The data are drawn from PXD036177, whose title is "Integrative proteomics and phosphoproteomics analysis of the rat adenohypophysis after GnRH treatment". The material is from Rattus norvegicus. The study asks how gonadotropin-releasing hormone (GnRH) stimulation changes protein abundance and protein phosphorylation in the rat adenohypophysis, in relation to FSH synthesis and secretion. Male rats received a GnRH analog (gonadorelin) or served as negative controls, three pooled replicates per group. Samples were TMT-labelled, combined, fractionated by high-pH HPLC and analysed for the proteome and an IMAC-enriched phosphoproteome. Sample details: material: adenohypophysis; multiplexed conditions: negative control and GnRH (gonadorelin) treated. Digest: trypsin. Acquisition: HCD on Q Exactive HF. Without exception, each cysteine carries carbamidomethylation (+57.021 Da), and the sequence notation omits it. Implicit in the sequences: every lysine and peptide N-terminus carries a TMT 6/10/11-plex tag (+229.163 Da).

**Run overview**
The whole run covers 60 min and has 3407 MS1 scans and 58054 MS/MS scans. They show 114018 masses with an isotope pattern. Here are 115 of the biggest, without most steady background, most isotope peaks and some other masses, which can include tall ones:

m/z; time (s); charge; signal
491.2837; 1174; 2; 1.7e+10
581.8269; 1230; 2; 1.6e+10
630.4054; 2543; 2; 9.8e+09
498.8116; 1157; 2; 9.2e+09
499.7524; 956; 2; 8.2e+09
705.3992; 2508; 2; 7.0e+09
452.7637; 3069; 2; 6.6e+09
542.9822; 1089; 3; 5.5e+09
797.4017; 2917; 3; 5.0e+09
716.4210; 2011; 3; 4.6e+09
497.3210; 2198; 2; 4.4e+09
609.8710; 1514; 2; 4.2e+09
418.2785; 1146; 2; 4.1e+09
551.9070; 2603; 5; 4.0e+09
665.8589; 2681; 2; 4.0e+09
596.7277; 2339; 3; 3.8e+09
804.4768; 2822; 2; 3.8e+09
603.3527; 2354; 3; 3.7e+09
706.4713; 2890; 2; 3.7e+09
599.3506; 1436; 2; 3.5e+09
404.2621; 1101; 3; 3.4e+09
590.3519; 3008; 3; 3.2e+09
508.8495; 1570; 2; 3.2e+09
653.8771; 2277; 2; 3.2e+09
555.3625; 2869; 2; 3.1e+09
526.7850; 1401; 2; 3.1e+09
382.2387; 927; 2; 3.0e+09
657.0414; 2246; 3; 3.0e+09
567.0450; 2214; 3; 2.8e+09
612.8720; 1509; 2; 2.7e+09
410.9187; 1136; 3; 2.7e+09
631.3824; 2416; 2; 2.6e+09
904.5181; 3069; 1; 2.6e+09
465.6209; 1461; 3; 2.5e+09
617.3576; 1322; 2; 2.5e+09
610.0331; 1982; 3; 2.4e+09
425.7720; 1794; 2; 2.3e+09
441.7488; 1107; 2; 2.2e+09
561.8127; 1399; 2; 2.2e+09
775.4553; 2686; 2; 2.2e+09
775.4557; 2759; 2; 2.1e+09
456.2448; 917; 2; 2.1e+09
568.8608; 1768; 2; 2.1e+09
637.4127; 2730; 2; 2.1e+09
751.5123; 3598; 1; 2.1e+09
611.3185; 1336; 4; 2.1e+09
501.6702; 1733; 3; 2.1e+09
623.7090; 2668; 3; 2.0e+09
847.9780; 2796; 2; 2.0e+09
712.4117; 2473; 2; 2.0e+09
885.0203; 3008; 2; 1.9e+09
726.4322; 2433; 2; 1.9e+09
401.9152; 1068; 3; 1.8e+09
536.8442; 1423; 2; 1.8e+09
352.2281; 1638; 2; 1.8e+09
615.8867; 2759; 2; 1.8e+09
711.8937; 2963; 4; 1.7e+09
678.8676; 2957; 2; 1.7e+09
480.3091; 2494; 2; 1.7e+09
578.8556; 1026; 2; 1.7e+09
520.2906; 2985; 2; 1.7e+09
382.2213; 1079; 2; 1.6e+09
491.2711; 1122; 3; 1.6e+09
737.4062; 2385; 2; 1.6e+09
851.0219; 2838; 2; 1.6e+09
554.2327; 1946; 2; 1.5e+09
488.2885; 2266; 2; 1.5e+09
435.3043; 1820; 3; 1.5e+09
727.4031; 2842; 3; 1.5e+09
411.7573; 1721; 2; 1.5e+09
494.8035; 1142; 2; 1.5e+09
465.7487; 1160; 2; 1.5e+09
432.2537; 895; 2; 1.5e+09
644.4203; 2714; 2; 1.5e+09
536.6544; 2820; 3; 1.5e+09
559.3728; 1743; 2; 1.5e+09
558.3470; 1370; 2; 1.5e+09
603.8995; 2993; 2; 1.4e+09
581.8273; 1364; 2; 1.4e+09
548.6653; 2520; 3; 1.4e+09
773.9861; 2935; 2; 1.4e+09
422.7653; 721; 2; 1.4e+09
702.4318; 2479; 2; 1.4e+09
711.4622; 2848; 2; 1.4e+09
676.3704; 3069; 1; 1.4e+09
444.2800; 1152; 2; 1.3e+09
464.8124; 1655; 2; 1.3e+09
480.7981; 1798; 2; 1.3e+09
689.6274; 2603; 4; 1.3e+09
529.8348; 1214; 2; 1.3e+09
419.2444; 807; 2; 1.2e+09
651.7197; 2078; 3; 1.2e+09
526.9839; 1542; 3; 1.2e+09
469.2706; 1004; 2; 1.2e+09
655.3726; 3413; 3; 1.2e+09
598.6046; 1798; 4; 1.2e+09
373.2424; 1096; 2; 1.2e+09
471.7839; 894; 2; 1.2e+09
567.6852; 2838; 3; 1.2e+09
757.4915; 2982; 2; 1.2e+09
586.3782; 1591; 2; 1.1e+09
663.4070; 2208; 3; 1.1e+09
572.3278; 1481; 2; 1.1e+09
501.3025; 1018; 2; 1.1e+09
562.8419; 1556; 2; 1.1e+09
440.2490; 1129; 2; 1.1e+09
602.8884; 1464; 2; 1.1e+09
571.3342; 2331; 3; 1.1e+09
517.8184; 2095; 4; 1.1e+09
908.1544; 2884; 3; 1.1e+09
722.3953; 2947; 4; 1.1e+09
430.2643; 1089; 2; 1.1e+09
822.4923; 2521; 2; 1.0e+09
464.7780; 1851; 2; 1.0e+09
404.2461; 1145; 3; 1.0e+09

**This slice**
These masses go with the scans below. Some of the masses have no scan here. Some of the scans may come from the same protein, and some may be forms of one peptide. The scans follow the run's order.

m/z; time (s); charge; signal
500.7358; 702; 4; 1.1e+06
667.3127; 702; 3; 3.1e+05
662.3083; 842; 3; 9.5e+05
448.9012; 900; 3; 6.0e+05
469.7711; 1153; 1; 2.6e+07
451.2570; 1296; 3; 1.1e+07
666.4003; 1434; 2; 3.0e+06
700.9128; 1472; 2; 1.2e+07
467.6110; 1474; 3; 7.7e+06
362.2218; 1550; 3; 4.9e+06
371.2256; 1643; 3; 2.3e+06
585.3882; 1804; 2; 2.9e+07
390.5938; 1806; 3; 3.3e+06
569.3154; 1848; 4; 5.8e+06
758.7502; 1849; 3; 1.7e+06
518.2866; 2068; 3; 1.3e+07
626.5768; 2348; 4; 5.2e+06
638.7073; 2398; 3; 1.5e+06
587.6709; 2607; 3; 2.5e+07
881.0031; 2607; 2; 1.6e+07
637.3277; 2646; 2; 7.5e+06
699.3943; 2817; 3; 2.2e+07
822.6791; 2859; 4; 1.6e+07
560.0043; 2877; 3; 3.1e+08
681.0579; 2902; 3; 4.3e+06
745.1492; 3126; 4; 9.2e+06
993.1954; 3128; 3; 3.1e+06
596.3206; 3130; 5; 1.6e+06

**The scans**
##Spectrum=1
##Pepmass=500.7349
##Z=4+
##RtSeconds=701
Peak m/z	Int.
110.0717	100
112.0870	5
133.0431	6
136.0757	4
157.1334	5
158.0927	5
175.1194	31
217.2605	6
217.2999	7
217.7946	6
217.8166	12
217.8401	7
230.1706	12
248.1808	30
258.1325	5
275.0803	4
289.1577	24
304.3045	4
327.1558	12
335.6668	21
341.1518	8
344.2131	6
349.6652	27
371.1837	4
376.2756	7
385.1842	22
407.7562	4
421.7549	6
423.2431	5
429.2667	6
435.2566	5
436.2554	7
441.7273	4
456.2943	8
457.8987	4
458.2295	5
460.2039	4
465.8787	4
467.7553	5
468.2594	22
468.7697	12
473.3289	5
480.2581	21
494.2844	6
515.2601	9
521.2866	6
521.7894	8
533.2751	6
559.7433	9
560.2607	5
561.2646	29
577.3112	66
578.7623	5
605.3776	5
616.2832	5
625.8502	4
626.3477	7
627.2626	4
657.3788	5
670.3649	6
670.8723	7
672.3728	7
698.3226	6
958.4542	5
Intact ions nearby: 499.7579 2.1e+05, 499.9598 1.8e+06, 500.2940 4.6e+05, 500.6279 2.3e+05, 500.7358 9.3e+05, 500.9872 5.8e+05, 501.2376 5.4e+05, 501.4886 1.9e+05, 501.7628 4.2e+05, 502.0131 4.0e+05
Peak identities: y1 = 175.12, y4 = 480.26, y5 = 577.31, y5++ = 289.16, y8 = 958.45, y9++ = 559.74, y10++ = 616.28, b3 = 561.26, b4 = 698.32, b4++ = 349.67, b5++ = 385.18, b6++ = 441.73, b8++ = 578.76, y1-NH3 = 158.09, b4-NH3++ = 341.15, b9-NH3++ = 627.26, a3 = 533.28, CN internal = 275.08, imm. H = 110.07, imm. R-NH3 = 112.09, imm. C(cam) = 133.04, tag ion = 230.17
Rank 1: CGNHAICNNH[Oxidation]PGTFR
Confidence: 70%
Also possible: another sequence or form [30%]

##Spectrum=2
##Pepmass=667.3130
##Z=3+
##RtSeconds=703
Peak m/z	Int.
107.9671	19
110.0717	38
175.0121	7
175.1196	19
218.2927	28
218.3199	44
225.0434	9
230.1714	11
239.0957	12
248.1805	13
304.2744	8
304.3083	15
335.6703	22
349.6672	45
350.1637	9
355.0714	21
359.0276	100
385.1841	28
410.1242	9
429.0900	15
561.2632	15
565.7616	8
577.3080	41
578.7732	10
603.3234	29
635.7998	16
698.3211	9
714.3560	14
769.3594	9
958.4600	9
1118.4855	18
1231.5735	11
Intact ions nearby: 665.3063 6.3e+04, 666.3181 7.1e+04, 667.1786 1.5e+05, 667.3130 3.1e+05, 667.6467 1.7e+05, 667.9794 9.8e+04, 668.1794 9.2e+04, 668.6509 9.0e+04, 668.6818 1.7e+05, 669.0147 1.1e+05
Peak identities: y1 = 175.12, y5 = 577.31, y8 = 958.46, y9 = 1118.49, y10 = 1231.57, b3 = 561.26, b4 = 698.32, b4++ = 349.67, b5 = 769.36, b5++ = 385.18, b8++ = 578.77, imm. H = 110.07, tag ion = 230.17
Rank 1: CGNHAICNNH[Oxidation]PGTFR
Confidence: 40%
Also possible: CGNHAICNNHP[Oxidation]GTFR [35%]; another sequence or form [25%]
The site of the modification is ambiguous.

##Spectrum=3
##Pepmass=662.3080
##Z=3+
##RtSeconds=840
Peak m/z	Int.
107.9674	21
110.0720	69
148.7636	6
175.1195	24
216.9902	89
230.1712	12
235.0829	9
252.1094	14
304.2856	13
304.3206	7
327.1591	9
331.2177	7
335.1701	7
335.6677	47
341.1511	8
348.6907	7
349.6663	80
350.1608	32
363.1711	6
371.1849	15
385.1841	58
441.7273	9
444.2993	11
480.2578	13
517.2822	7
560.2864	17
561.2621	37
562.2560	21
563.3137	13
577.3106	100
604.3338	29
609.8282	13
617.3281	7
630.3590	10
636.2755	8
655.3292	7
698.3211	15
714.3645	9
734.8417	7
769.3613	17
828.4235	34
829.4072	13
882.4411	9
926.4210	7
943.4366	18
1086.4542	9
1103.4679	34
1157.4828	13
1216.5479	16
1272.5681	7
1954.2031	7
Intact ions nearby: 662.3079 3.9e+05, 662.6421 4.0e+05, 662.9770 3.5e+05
Peak identities: y1 = 175.12, y4 = 480.26, y5 = 577.31, y6 = 714.36, y7 = 828.42, y8 = 943.44, y9 = 1103.47, y10 = 1216.55, b3 = 561.26, b4 = 698.32, b4++ = 349.67, b5 = 769.36, b5++ = 385.18, b6 = 882.44, b6++ = 441.73, b8 = 1157.48, b9++ = 636.28, y5-NH3 = 560.29, y8-NH3 = 926.42, y9-NH3 = 1086.45, b4-NH3++ = 341.15, NH internal = 252.11, imm. H = 110.07, tag ion = 230.17
Rank 1: CGNHAICN[Deamidated]NHPGTFR
Confidence: 70%
Also possible: CGNHAICNN[Deamidated]HPGTFR [25%]
The site of the modification is ambiguous.

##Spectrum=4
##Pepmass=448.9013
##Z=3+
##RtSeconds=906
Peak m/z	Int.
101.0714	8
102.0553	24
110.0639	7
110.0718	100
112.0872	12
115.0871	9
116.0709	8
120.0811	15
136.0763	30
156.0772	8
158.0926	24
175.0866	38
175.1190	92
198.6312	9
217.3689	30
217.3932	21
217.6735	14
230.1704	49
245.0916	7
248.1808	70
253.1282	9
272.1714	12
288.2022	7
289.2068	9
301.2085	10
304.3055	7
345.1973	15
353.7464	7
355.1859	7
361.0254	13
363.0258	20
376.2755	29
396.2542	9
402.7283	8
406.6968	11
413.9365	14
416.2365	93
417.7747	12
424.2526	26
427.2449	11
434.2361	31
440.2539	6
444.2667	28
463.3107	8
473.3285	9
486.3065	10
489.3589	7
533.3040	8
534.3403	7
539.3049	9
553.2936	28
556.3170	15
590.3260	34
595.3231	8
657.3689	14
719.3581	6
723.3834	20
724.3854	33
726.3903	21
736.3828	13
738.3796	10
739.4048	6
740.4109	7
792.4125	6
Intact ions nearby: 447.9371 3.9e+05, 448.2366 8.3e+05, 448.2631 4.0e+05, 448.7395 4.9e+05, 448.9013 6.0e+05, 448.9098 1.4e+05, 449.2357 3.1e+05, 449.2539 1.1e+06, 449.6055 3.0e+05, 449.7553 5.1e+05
Peak identities: y1 = 175.12, y4 = 434.24, y5 = 533.30, y6 = 590.33, b2 = 424.25, b3 = 553.29, b5++ = 406.70, y1-NH3 = 158.09, a2 = 396.25, imm. E = 102.06, imm. H = 110.07, imm. R-NH3 = 112.09, tag ion = 230.17
Rank 1: GHEW[Oxidation]GVTTGR
Confidence: 90%
Also possible: none

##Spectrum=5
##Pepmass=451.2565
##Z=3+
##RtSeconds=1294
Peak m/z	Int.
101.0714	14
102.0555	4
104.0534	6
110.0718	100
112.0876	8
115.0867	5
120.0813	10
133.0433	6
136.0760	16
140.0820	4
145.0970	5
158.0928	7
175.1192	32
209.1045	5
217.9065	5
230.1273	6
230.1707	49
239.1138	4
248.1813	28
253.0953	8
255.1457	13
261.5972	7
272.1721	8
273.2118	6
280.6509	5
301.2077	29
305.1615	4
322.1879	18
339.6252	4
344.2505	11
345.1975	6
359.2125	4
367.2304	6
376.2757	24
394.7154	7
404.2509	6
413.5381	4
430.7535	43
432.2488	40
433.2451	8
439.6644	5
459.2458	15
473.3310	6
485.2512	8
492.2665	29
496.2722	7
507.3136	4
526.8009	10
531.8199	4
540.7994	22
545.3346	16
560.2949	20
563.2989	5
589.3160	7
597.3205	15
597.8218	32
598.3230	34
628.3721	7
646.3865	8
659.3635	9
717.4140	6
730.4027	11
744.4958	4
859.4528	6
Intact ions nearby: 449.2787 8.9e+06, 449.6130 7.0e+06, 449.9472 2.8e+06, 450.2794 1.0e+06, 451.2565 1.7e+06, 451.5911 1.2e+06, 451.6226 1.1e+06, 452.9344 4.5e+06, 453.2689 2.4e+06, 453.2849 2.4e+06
Peak identities: y1 = 175.12, y2 = 272.17, y5++ = 430.75, b2 = 492.27, b3 = 563.30, b5++ = 540.80, y1-NH3 = 158.09, y2-NH3 = 255.15, imm. R-NH3 = 112.09, imm. F = 120.08, imm. C(cam) = 133.04, tag ion = 230.17
Rank 1: FDACKPR
Confidence: 90%
Also possible: none

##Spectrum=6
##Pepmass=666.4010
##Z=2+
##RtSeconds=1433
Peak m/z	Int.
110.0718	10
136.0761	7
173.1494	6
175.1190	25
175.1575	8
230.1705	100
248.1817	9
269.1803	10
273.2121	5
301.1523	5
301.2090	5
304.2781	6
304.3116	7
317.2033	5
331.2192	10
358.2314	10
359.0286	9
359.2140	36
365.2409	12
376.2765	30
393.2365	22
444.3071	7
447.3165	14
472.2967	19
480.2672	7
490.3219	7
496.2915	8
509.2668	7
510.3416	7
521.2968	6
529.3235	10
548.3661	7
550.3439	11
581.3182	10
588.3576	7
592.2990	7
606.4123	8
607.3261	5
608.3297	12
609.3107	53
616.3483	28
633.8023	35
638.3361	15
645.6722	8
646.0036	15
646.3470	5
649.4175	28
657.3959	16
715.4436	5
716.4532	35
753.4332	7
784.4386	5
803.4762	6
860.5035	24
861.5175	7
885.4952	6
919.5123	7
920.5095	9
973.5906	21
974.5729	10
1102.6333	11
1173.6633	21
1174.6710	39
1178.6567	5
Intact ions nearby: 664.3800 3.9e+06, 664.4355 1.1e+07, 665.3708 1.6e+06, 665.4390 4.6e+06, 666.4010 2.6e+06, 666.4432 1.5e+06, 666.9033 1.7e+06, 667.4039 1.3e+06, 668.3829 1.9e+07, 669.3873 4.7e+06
Peak identities: y1 = 376.28, y2 = 447.32, y3 = 548.37, y5 = 716.45, y6 = 803.48, y7 = 860.50, y8 = 973.59, b1 = 359.21, b2 = 472.30, b3 = 529.32, b4 = 616.35, b6 = 784.44, b7 = 885.50, y6-H2O++ = 393.24, a1 = 331.22, a2 = 444.31, a4 = 588.36, parent-H2O++ = 657.40, tag ion = 230.17
Rank 1: EIGSPATAK
Confidence: 99%
Also possible: none

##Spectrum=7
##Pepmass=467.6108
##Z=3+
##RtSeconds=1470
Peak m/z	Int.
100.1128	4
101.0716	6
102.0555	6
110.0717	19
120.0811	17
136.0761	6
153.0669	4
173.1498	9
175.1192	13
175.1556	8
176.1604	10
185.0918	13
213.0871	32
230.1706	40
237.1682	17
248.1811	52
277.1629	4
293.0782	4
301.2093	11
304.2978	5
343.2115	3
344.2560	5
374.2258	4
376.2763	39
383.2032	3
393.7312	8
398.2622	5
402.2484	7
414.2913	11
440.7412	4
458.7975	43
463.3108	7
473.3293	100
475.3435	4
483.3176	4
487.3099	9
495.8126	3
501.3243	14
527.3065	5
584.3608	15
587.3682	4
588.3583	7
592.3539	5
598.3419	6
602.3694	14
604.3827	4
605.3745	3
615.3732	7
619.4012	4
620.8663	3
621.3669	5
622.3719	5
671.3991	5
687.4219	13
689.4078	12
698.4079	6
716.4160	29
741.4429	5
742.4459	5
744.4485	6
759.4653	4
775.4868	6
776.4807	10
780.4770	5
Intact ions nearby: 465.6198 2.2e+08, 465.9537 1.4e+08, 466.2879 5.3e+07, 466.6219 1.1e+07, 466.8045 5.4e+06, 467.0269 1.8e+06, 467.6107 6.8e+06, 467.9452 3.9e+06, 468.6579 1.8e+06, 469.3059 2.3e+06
Peak identities: y1 = 376.28, y2 = 473.33, y2++ = 237.17, y3 = 588.36, y4++ = 343.21, b1 = 301.21, b2 = 414.29, b3 = 501.32, b4 = 602.37, b5 = 716.42, b3-H2O = 483.32, b4-H2O = 584.36, b5-H2O = 698.41, tag ion = 230.17
Rank 1: ALSTNPDPK
Confidence: 99%
Also possible: none

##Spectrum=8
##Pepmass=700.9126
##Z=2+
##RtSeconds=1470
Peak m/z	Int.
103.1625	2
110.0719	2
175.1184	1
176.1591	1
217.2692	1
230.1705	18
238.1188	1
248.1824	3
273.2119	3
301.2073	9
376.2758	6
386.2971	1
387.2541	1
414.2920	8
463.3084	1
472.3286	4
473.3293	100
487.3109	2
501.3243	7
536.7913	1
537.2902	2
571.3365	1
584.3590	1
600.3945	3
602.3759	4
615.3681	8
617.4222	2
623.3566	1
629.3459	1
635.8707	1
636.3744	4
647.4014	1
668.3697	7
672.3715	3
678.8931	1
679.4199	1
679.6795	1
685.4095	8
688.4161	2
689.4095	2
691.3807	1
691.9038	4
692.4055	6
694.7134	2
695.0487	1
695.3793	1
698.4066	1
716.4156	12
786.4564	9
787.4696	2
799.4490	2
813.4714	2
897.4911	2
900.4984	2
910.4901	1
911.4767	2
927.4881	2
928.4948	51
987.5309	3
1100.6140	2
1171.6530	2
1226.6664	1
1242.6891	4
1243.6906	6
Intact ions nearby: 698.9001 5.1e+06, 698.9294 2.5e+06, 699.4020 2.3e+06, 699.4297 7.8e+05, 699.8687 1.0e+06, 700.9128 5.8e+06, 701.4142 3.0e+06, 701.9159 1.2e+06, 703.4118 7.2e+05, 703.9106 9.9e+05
The same neutral mass as scan 7, in a different charge state and at about the same time. Shared peaks include scan 7's b1, b2, b3, b4, b5, y1 and y2.
Peak identities: y1 = 376.28, y2 = 473.33, y4 = 685.41, y5 = 799.45, y6 = 900.50, y7 = 987.53, y8 = 1100.61, b1 = 301.21, b2 = 414.29, b3 = 501.32, b4 = 602.38, b5 = 716.42, b6 = 813.47, b7 = 928.49, b4-H2O = 584.36, b5-H2O = 698.41, b7-H2O = 910.49, b7-NH3 = 911.48, a1 = 273.21, a2 = 386.30, a5 = 688.42, parent-H2O++ = 691.90, parent-NH3++ = 692.41, tag ion = 230.17
Rank 1: ALSTNPDPK
Confidence: 99%
Also possible: none

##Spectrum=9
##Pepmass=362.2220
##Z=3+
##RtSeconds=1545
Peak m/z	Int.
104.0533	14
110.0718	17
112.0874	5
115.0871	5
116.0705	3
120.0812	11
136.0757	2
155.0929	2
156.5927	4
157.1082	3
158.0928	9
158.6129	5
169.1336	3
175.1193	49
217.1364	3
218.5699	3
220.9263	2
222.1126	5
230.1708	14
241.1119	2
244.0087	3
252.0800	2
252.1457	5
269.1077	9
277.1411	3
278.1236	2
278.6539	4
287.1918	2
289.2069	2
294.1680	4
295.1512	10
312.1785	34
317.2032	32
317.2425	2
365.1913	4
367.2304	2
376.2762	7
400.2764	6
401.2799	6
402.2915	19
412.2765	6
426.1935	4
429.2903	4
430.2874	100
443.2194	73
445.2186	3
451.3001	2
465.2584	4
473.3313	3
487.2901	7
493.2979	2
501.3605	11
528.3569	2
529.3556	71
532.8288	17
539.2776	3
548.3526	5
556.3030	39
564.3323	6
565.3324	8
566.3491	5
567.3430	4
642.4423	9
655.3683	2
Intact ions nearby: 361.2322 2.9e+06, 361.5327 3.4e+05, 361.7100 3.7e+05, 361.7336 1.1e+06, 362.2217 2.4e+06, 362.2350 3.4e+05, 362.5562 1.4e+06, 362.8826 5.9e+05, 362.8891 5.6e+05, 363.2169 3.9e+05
Peak identities: y1 = 175.12, y2 = 312.18, y2++ = 156.59, y3 = 443.22, y3++ = 222.11, y4 = 556.30, y4++ = 278.65, y5 = 655.37, b1 = 317.20, b2 = 430.29, b3 = 529.36, b4 = 642.44, y1-H2O = 157.11, y1-NH3 = 158.09, y2-H2O = 294.17, y2-NH3 = 295.15, y3-NH3 = 426.19, y4-NH3 = 539.28, b2-H2O = 412.28, a1 = 289.21, a2 = 402.29, a3 = 501.36, MH-CO internal = 241.11, MH internal = 269.11, imm. M = 104.05, imm. H = 110.07, imm. R-NH3 = 112.09, tag ion = 230.17
Rank 1: SLVIMHR
Confidence: 99%
Also possible: none

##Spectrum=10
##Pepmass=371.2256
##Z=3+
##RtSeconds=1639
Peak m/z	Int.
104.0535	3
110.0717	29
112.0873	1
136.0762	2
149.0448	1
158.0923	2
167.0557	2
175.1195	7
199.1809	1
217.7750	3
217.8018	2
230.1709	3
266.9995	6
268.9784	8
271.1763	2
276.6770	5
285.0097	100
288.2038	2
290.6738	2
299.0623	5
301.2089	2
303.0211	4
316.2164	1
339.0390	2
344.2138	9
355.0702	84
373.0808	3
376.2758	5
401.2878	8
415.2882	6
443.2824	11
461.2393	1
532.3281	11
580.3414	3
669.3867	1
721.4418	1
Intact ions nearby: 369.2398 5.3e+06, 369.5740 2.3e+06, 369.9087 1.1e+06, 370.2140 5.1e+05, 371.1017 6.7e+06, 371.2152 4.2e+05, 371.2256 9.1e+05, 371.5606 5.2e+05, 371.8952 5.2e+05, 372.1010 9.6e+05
Peak identities: y1 = 175.12, y2 = 288.20, y3 = 401.29, y4 = 532.33, y5 = 669.39, b1 = 344.21, b2 = 443.28, b3 = 580.34, b3++ = 290.67, y1-NH3 = 158.09, y2-NH3 = 271.18, a1 = 316.22, a2 = 415.29, imm. M = 104.05, imm. H = 110.07, imm. R-NH3 = 112.09, tag ion = 230.17
Rank 1: NVHMLLR
Confidence: 99%
Also possible: none

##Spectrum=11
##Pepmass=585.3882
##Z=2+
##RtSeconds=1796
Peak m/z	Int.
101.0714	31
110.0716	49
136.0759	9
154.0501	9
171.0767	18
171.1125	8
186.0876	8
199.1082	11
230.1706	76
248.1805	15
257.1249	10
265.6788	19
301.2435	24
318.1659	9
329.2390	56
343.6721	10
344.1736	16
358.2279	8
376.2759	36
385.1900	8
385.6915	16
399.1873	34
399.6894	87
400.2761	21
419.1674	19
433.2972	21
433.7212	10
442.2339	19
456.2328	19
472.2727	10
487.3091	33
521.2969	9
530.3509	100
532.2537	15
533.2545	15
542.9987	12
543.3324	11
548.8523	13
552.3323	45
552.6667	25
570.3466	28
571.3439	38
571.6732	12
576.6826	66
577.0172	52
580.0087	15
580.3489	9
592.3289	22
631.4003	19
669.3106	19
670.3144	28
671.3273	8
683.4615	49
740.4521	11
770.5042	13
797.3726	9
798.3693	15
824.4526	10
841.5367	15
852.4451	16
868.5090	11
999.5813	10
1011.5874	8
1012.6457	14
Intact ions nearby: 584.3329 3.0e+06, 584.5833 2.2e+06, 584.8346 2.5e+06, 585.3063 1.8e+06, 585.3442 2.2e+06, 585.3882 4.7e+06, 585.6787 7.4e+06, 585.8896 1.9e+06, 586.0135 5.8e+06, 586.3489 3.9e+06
Peak identities: y1 = 376.28, y4 = 683.46, y5 = 770.50, y6 = 841.54, b1 = 329.24, b2 = 400.28, b3 = 487.31, a1 = 301.24, tag ion = 230.17
Rank 1: VASPPIK
Confidence: 85%
Also possible: another sequence or form [15%]

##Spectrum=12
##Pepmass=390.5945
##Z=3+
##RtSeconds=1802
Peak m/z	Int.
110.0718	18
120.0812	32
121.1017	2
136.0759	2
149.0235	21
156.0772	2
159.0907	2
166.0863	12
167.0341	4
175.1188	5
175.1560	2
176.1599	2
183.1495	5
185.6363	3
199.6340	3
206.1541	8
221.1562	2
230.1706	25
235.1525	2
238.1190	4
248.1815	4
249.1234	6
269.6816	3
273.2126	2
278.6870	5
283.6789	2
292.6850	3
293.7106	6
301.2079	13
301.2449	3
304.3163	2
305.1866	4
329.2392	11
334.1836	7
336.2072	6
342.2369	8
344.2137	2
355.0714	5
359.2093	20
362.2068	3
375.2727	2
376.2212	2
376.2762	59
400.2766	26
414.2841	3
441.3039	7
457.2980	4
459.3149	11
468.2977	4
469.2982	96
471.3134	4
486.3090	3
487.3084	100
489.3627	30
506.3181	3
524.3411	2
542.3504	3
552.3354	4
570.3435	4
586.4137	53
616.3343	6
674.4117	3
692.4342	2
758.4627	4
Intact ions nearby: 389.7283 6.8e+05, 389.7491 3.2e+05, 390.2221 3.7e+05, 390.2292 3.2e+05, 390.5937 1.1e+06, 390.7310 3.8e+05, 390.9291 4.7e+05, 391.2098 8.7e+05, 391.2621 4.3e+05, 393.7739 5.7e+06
The same neutral mass as scan 11, in a different charge state and at about the same time. Recurring here: scan 11's b1, b2, b3 and y1.
Peak identities: y1 = 376.28, y2 = 489.36, y3 = 586.41, y3++ = 293.71, y4++ = 342.24, b1 = 329.24, b2 = 400.28, b3 = 487.31, b3-H2O = 469.30, a1 = 301.24, a3 = 459.31, tag ion = 230.17
Rank 1: VASPPIK
Confidence: 99%
Also possible: none

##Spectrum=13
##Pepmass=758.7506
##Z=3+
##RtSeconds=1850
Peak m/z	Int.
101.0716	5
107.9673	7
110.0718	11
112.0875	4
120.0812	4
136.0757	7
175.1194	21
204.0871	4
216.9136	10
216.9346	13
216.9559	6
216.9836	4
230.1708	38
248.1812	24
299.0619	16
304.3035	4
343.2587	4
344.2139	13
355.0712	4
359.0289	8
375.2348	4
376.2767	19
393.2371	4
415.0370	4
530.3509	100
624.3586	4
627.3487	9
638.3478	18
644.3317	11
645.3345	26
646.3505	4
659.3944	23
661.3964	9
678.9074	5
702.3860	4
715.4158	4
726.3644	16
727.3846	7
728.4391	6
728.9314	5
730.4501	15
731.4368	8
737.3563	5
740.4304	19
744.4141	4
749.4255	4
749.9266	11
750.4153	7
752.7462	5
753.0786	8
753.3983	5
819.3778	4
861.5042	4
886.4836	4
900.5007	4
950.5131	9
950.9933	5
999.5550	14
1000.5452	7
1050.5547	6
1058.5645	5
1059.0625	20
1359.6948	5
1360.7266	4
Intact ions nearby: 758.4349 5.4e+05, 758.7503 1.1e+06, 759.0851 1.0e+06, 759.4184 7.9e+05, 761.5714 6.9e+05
Peak identities: y1 = 175.12, y3 = 375.23, y9 = 999.56, y10++ = 678.91, y11++ = 728.44, y13++ = 861.50, b1 = 393.24, b4 = 819.38, b6++ = 638.35, b12++ = 950.51, b14++ = 1050.55, parent-H2O+++ = 752.75, parent-NH3+++ = 753.08, imm. H = 110.07, imm. R-NH3 = 112.09, imm. Y = 136.08, tag ion = 230.17
Rank 1: YCHEVKPGEIVEISR
Confidence: 99%
Also possible: none

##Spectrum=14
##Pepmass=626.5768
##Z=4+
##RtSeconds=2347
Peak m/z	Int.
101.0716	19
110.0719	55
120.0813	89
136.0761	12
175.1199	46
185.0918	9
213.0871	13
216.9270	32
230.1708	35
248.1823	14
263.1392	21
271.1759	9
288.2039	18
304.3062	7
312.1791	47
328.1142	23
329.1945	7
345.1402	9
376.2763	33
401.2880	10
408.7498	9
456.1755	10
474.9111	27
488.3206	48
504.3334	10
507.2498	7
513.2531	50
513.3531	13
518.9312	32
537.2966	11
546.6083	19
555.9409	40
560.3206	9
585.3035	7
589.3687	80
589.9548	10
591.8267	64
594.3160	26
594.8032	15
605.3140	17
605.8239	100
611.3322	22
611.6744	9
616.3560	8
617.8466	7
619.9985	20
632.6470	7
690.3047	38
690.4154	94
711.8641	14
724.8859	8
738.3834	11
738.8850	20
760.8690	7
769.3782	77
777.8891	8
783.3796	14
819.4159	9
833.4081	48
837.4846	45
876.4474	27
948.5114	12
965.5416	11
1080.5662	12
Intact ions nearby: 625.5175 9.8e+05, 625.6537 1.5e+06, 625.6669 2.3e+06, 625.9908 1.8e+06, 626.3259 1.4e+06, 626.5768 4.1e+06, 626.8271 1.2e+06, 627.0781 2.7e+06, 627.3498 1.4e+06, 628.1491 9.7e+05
Peak identities: y1 = 175.12, y2 = 288.20, y3 = 401.29, y4 = 488.32, y5 = 589.37, y6 = 690.42, y7 = 837.48, y8 = 965.54, y9 = 1080.57, b5++ = 408.75, b7++ = 537.30, b8++ = 605.82, b10++ = 711.86, b10+++ = 474.91, b11++ = 769.38, b11+++ = 513.25, b12++ = 833.41, b12+++ = 555.94, y2-NH3 = 271.18, y8-NH3 = 948.51, b11-NH3++ = 760.87, PD-CO internal = 185.09, PD internal = 213.09, PDD internal = 328.11, PDDQ internal = 456.18, imm. Q = 101.07, imm. H = 110.07, imm. F = 120.08, tag ion = 230.17
Rank 1: MVLSRPCHPDDQFTTSILR selected as M+1
Confidence: 99%
Also possible: none

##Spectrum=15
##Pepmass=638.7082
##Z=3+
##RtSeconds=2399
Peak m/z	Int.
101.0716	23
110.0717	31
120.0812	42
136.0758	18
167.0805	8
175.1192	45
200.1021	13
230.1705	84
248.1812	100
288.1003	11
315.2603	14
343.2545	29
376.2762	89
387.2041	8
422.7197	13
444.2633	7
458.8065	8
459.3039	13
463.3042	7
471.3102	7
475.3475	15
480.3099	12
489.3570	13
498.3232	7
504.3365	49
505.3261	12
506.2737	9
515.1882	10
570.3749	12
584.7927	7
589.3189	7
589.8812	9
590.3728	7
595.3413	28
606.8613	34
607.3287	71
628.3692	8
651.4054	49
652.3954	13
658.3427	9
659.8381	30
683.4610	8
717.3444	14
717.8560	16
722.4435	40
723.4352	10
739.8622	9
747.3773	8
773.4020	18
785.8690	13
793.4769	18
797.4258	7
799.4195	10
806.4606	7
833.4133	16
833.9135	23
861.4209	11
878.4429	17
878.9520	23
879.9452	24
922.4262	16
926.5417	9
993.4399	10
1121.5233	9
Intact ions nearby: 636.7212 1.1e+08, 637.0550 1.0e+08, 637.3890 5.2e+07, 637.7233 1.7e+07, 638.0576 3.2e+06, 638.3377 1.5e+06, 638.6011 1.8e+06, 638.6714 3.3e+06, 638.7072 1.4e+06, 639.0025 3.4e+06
Peak identities: y1 = 376.28, y2 = 489.36, b1 = 343.25, b2 = 471.31, b3 = 570.37, b4 = 683.46, y8-H2O++ = 607.33, a1 = 315.26, imm. Q = 101.07, tag ion = 230.17
Rank 1: IQVLQQQNEDLK
Confidence: 98%
Also possible: none

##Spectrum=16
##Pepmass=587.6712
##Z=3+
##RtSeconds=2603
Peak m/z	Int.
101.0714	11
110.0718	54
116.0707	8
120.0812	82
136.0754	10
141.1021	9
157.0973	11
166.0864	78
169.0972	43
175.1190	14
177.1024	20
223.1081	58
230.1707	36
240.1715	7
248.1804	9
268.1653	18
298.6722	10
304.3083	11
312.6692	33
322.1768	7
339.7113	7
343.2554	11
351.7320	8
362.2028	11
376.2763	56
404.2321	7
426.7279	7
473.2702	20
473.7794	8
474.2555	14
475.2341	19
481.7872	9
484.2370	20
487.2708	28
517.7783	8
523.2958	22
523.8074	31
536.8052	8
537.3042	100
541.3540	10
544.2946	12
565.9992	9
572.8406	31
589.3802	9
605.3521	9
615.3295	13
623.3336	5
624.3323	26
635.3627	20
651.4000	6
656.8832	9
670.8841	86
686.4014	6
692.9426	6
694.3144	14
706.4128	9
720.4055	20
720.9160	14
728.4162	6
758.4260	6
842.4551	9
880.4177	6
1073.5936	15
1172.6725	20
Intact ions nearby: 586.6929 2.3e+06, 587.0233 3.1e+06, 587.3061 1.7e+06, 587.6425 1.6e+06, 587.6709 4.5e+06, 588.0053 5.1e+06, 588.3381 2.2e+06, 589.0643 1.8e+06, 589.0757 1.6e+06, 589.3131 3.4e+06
Peak identities: y1 = 166.09, y2 = 223.11, y3 = 322.18, b2++ = 351.73, b4++ = 473.27, b5 = 1073.59, b5++ = 537.30, b6 = 1172.67, b7++ = 635.36, b8++ = 670.88, VPA internal = 268.17, imm. Q = 101.07, imm. F = 120.08, tag ion = 230.17
Rank 1: KDENQVPAVVGF
Confidence: 99%
Also possible: none

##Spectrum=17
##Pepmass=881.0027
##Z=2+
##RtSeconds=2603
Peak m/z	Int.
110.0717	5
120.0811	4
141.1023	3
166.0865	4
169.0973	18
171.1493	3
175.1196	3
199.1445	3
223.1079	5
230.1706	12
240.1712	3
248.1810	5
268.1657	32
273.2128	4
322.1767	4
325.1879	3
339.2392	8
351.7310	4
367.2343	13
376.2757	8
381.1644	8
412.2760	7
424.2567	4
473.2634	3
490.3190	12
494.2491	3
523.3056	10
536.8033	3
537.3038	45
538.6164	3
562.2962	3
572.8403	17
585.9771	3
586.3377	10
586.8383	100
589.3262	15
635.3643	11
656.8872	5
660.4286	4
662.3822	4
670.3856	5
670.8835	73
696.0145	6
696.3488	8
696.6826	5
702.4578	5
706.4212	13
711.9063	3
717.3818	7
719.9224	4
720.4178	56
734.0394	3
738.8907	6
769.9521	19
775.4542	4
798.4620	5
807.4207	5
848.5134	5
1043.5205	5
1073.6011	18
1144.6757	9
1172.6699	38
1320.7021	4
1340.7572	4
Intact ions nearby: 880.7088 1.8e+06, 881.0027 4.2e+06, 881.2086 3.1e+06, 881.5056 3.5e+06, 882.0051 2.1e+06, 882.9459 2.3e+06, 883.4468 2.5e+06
Same neutral mass as scan 16, at another charge and at about the same time. Shared peaks include that scan's b5, b6, b7++, b8++, y1, y2 and y3.
Peak identities: y1 = 166.09, y2 = 223.11, y3 = 322.18, b2 = 702.46, b5 = 1073.60, b6 = 1172.67, b6++ = 586.84, b7++ = 635.36, b8 = 1340.76, b8++ = 670.88, b9++ = 720.42, b10++ = 769.95, b11++ = 798.46, b9-NH3++ = 711.91, a6 = 1144.68, PA-CO internal = 141.10, PA internal = 169.10, VV-CO internal = 171.15, VV internal = 199.14, VPA internal = 268.17, QVP internal = 325.19, VPAV internal = 367.23, PAVVG internal = 424.26, imm. F = 120.08, tag ion = 230.17
Rank 1: KDENQVPAVVGF
Confidence: 99%
Also possible: none

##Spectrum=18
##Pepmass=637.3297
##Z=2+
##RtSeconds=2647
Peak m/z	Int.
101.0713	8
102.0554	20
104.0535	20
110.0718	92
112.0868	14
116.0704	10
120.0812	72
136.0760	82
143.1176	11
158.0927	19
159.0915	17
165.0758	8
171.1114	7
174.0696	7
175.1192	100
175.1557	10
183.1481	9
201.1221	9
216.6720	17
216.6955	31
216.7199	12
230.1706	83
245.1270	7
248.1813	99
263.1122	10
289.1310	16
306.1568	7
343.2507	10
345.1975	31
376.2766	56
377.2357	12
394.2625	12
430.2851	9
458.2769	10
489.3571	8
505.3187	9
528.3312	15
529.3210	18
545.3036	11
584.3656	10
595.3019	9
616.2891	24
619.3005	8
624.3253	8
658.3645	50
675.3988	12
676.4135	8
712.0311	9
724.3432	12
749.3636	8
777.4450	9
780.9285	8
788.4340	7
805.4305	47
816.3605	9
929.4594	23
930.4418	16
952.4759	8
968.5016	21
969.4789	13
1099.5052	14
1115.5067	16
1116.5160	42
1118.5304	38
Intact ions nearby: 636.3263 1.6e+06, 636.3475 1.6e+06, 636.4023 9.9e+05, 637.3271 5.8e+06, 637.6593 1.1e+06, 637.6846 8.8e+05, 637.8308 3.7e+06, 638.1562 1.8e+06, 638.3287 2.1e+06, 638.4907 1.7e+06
Peak identities: y1 = 175.12, y2 = 306.16, y4 = 616.29, y6 = 816.36, y7 = 929.46, b1 = 345.20, b2 = 458.28, b3 = 529.32, b4 = 658.36, b5 = 805.43, b6 = 968.50, y1-NH3 = 158.09, y2-NH3 = 289.13, a2 = 430.29, imm. E = 102.06, imm. M = 104.05, imm. R-NH3 = 112.09, imm. F = 120.08, imm. Y = 136.08, tag ion = 230.17
Rank 1: DLAEFYMR
Confidence: 99%
Also possible: none

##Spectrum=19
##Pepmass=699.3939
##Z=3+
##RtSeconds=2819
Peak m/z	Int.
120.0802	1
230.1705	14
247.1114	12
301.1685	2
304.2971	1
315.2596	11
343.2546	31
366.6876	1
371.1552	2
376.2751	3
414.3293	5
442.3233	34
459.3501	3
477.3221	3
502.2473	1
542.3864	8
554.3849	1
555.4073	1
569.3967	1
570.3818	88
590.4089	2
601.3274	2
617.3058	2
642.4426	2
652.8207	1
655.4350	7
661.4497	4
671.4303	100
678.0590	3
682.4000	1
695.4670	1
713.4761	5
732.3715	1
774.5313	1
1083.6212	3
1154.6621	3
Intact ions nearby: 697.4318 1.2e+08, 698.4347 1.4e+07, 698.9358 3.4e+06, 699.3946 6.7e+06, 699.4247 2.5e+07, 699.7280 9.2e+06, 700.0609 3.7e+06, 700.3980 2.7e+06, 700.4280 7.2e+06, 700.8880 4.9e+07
Peak identities: y1 = 376.28, y2 = 477.32, y3 = 590.41, y4 = 661.45, y5 = 774.53, b3 = 601.33, b3++ = 301.17, b4 = 732.37, b4++ = 366.69, b7++ = 502.25, b9-H2O++ = 617.31, b10-H2O++ = 652.82, imm. F = 120.08, tag ion = 230.17
Rank 1: YAHMVN[Deamidated]GFTALALTK
Confidence: 85%
Also possible: another sequence or form [15%]

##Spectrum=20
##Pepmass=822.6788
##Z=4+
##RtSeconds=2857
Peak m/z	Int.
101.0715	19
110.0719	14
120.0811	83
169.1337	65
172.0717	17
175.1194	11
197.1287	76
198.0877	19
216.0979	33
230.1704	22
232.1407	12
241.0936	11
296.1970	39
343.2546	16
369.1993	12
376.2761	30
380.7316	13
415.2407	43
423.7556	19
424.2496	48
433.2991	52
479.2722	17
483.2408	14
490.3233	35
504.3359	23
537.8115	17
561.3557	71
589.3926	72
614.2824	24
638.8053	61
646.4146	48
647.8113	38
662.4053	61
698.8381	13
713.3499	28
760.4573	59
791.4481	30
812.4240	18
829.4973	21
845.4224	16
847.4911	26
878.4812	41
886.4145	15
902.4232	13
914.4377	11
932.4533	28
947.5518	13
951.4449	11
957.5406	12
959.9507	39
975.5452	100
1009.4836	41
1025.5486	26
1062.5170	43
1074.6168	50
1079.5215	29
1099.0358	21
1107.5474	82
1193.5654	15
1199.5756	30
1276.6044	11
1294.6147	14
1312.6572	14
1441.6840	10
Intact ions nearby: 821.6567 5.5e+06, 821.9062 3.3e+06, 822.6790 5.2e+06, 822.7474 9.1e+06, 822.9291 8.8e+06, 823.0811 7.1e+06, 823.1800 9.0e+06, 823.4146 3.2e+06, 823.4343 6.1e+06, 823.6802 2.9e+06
Peak identities: y1 = 175.12, y2 = 232.14, y3 = 369.20, y4 = 483.24, y5 = 614.28, y6 = 713.35, y7 = 812.42, y9 = 1062.52, y10 = 1199.58, y11 = 1312.66, y15++ = 886.41, y16++ = 959.95, y17++ = 1009.48, y19++ = 1107.55, b1 = 343.25, b2 = 490.32, b3 = 589.39, b4 = 646.41, b5 = 760.46, b6 = 847.49, b7 = 975.55, b8 = 1074.62, y19-NH3++ = 1099.04, b7-H2O = 957.54, a7 = 947.55, VP-CO internal = 169.13, GN internal = 172.07, VP internal = 197.13, SQ-H2O internal = 198.09, SQ internal = 216.10, VPV internal = 296.20, imm. Q = 101.07, imm. H = 110.07, imm. F = 120.08, tag ion = 230.17
Rank 1: IFVGNSQVPVVFENTDLHSYVVMNHGR
Confidence: 99%
Also possible: none

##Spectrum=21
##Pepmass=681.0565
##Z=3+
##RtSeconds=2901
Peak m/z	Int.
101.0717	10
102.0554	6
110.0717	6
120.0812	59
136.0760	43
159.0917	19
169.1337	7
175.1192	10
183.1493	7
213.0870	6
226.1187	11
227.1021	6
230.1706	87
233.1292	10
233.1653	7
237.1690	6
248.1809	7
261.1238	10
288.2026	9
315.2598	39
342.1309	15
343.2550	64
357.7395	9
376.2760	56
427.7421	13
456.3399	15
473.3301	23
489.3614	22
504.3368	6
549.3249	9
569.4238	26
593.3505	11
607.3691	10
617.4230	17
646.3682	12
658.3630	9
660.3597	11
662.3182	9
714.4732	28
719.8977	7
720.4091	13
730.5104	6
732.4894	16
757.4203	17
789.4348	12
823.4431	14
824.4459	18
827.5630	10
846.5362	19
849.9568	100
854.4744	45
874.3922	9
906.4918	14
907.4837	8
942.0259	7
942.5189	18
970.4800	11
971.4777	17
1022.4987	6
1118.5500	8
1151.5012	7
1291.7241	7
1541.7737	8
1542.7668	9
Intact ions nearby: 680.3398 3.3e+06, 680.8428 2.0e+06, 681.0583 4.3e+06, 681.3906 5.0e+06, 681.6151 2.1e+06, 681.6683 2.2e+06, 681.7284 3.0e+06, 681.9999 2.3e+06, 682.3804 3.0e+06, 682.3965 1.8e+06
Peak identities: y1 = 376.28, y2 = 504.34, y3 = 617.42, y4 = 730.51, y9 = 1291.72, y9++ = 646.37, y10++ = 719.90, y12++ = 849.96, b1 = 343.26, a1 = 315.26, imm. Q = 101.07, imm. F = 120.08, imm. Y = 136.08, tag ion = 230.17
Rank 1: IPYFPANQEILQK plus a sodium ion in place of a proton (+21.982 Da), site not determined
Confidence: 90%
Also possible: none

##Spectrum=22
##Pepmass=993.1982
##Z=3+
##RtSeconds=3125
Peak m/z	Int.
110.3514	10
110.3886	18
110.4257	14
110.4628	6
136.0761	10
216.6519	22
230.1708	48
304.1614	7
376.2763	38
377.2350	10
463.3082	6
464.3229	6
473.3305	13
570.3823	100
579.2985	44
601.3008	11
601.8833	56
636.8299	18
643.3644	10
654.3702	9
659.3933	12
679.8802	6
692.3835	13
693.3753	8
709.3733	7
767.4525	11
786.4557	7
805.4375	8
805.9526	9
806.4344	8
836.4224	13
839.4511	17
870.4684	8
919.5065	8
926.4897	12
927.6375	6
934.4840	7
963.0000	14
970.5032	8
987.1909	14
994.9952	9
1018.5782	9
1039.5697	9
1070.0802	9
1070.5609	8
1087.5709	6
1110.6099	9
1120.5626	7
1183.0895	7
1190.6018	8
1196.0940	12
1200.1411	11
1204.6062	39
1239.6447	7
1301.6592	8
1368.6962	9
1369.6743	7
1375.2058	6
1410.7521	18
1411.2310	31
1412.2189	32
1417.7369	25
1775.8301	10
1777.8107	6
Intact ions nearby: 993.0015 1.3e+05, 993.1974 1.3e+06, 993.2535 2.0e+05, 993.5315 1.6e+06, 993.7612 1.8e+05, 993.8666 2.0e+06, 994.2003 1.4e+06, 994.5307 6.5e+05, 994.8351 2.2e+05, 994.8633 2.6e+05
Peak identities: y1 = 376.28, y2 = 473.33, y3 = 570.38, y4 = 927.64, y4++ = 464.32, y7++ = 601.88, y8++ = 659.39, y10++ = 805.44, y12++ = 934.48, y15++ = 1070.08, y17++ = 1200.14, b1 = 377.24, b3 = 579.30, b4 = 692.38, b5 = 839.45, b6 = 926.49, b7 = 1039.57, b8 = 1110.61, b9 = 1239.64, b10 = 1368.70, b13 = 1775.83, b17++ = 1204.61, b19++ = 1301.66, b17-NH3++ = 1196.09, parent-H2O+++ = 987.19, imm. Y = 136.08, tag ion = 230.17
Rank 1: FSDLFSLAEEYEDSSTKPPK
Confidence: 99%
Also possible: none

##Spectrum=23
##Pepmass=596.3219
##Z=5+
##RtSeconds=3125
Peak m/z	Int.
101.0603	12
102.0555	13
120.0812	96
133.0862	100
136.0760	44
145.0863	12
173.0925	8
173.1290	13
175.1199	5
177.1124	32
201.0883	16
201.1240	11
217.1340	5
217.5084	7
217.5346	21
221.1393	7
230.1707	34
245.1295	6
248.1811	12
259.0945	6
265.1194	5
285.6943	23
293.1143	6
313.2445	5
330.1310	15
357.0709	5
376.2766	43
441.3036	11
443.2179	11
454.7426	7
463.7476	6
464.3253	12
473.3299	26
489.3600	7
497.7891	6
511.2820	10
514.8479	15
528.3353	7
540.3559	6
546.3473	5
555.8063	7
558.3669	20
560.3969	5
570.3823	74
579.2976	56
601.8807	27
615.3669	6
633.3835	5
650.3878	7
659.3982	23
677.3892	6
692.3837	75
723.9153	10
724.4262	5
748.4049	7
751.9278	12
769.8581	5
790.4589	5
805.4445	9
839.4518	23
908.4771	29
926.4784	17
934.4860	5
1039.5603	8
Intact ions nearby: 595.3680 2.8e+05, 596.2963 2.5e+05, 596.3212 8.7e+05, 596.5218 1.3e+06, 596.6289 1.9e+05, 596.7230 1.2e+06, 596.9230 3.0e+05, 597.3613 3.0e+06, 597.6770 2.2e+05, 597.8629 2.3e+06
The same neutral mass as scan 22, at another charge and at about the same time. The peaks in common include that scan's y1, y2, y3, y4++, y7++, y8++, y10++ and y12++.
Peak identities: y1 = 376.28, y2 = 473.33, y3 = 570.38, y3++ = 285.69, y4++ = 464.33, y5++ = 514.85, y6++ = 558.37, y7++ = 601.88, y8++ = 659.40, y9++ = 723.92, y10++ = 805.44, y12++ = 934.49, b3 = 579.30, b4 = 692.38, b5 = 839.45, b6 = 926.48, b7 = 1039.56, y8-H2O++ = 650.39, b6-H2O = 908.48, AE-CO internal = 173.09, SL-CO internal = 173.13, AE internal = 201.09, SL internal = 201.12, EE internal = 259.09, EY-CO internal = 265.12, EY internal = 293.11, AEE internal = 330.13, LAEE internal = 443.22, STK-H2O internal = 528.34, STK internal = 546.35, imm. E = 102.06, imm. F = 120.08, imm. Y = 136.08, tag ion = 230.17
Rank 1: FSDLFSLAEEYEDSSTKPPK
Confidence: 99%
Also possible: none

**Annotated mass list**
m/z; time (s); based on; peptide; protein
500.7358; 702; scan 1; CGNHAICNNH[Oxidation]PGTFR (uncertain); Nid1, if the peptide is right
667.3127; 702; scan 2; CGNHAICNNH[Oxidation]PGTFR (only a guess); Nid1, if the peptide is right
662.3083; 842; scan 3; CGNHAICN[Deamidated]NHPGTFR (site uncertain); Nid1
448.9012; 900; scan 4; GHEW[Oxidation]GVTTGR; Adss1
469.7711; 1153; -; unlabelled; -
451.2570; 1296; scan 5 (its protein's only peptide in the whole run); FDACKPR; Tbrg1 (rests on one peptide)
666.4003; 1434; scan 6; EIGSPATAK; Nid1
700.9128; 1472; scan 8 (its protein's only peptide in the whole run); ALSTNPDPK; Oxsm (rests on one peptide)
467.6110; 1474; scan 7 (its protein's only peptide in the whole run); ALSTNPDPK; Oxsm (rests on one peptide)
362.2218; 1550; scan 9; SLVIMHR; Ppat
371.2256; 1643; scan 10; NVHMLLR; Trappc10
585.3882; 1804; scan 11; VASPPIK; Ppat
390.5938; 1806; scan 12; VASPPIK; Ppat
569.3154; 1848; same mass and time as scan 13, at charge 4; YCHEVKPGEIVEISR; Ppat
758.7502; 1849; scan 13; YCHEVKPGEIVEISR; Ppat
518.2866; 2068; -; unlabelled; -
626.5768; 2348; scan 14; MVLSRPCHPDDQFTTSILR selected as M+1; Ints3
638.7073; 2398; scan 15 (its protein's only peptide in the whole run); IQVLQQQNEDLK; Mtus2 (rests on one peptide)
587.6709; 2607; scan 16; KDENQVPAVVGF; Nid1
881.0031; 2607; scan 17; KDENQVPAVVGF; Nid1
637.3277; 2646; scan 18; DLAEFYMR; Trappc10
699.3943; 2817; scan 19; YAHMVN[Deamidated]GFTALALTK; Adss1
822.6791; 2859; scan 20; IFVGNSQVPVVFENTDLHSYVVMNHGR; Nid1
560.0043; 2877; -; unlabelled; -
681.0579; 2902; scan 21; IPYFPANQEILQK plus a sodium ion in place of a proton (+21.982 Da), site not determined; Adss1
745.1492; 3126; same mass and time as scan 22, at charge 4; FSDLFSLAEEYEDSSTKPPK; Ints3
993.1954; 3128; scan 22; FSDLFSLAEEYEDSSTKPPK; Ints3
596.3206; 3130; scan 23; FSDLFSLAEEYEDSSTKPPK; Ints3

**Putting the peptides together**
- Scans 3, 6, 16, 17 and 20: 4 peptides of Nidogen 1 (Nid1, F1LM84). These scans cover residues 210-221, 264-272, 441-467 and 720-734 of its 1246 residues. Scans 1 and 2 may belong here too.
- Scans 4, 19 and 21: 3 peptides of Adenylosuccinate synthetase (Adss1, A0A8I6G9X7). These scans cover residues 305-314, 328-342 and 365-377 of its 460 residues.
- Scans 9, 11, 12 and 13: 3 peptides of Amidophosphoribosyltransferase (Ppat, P35433). These scans cover residues 185-191, 246-260 and 417-423 of its 517 residues.
- Scans 10 and 18: 2 peptides of Trafficking protein particle complex subunit 10 (Trappc10, F1MAQ4). These scans cover residues 484-491 and 698-704 of its 1259 residues.
- Scans 14, 22 and 23: 2 peptides of Integrator complex subunit 3 (Ints3, D3ZUT9). These scans cover residues 883-901 and 990-1009 of its 1066 residues.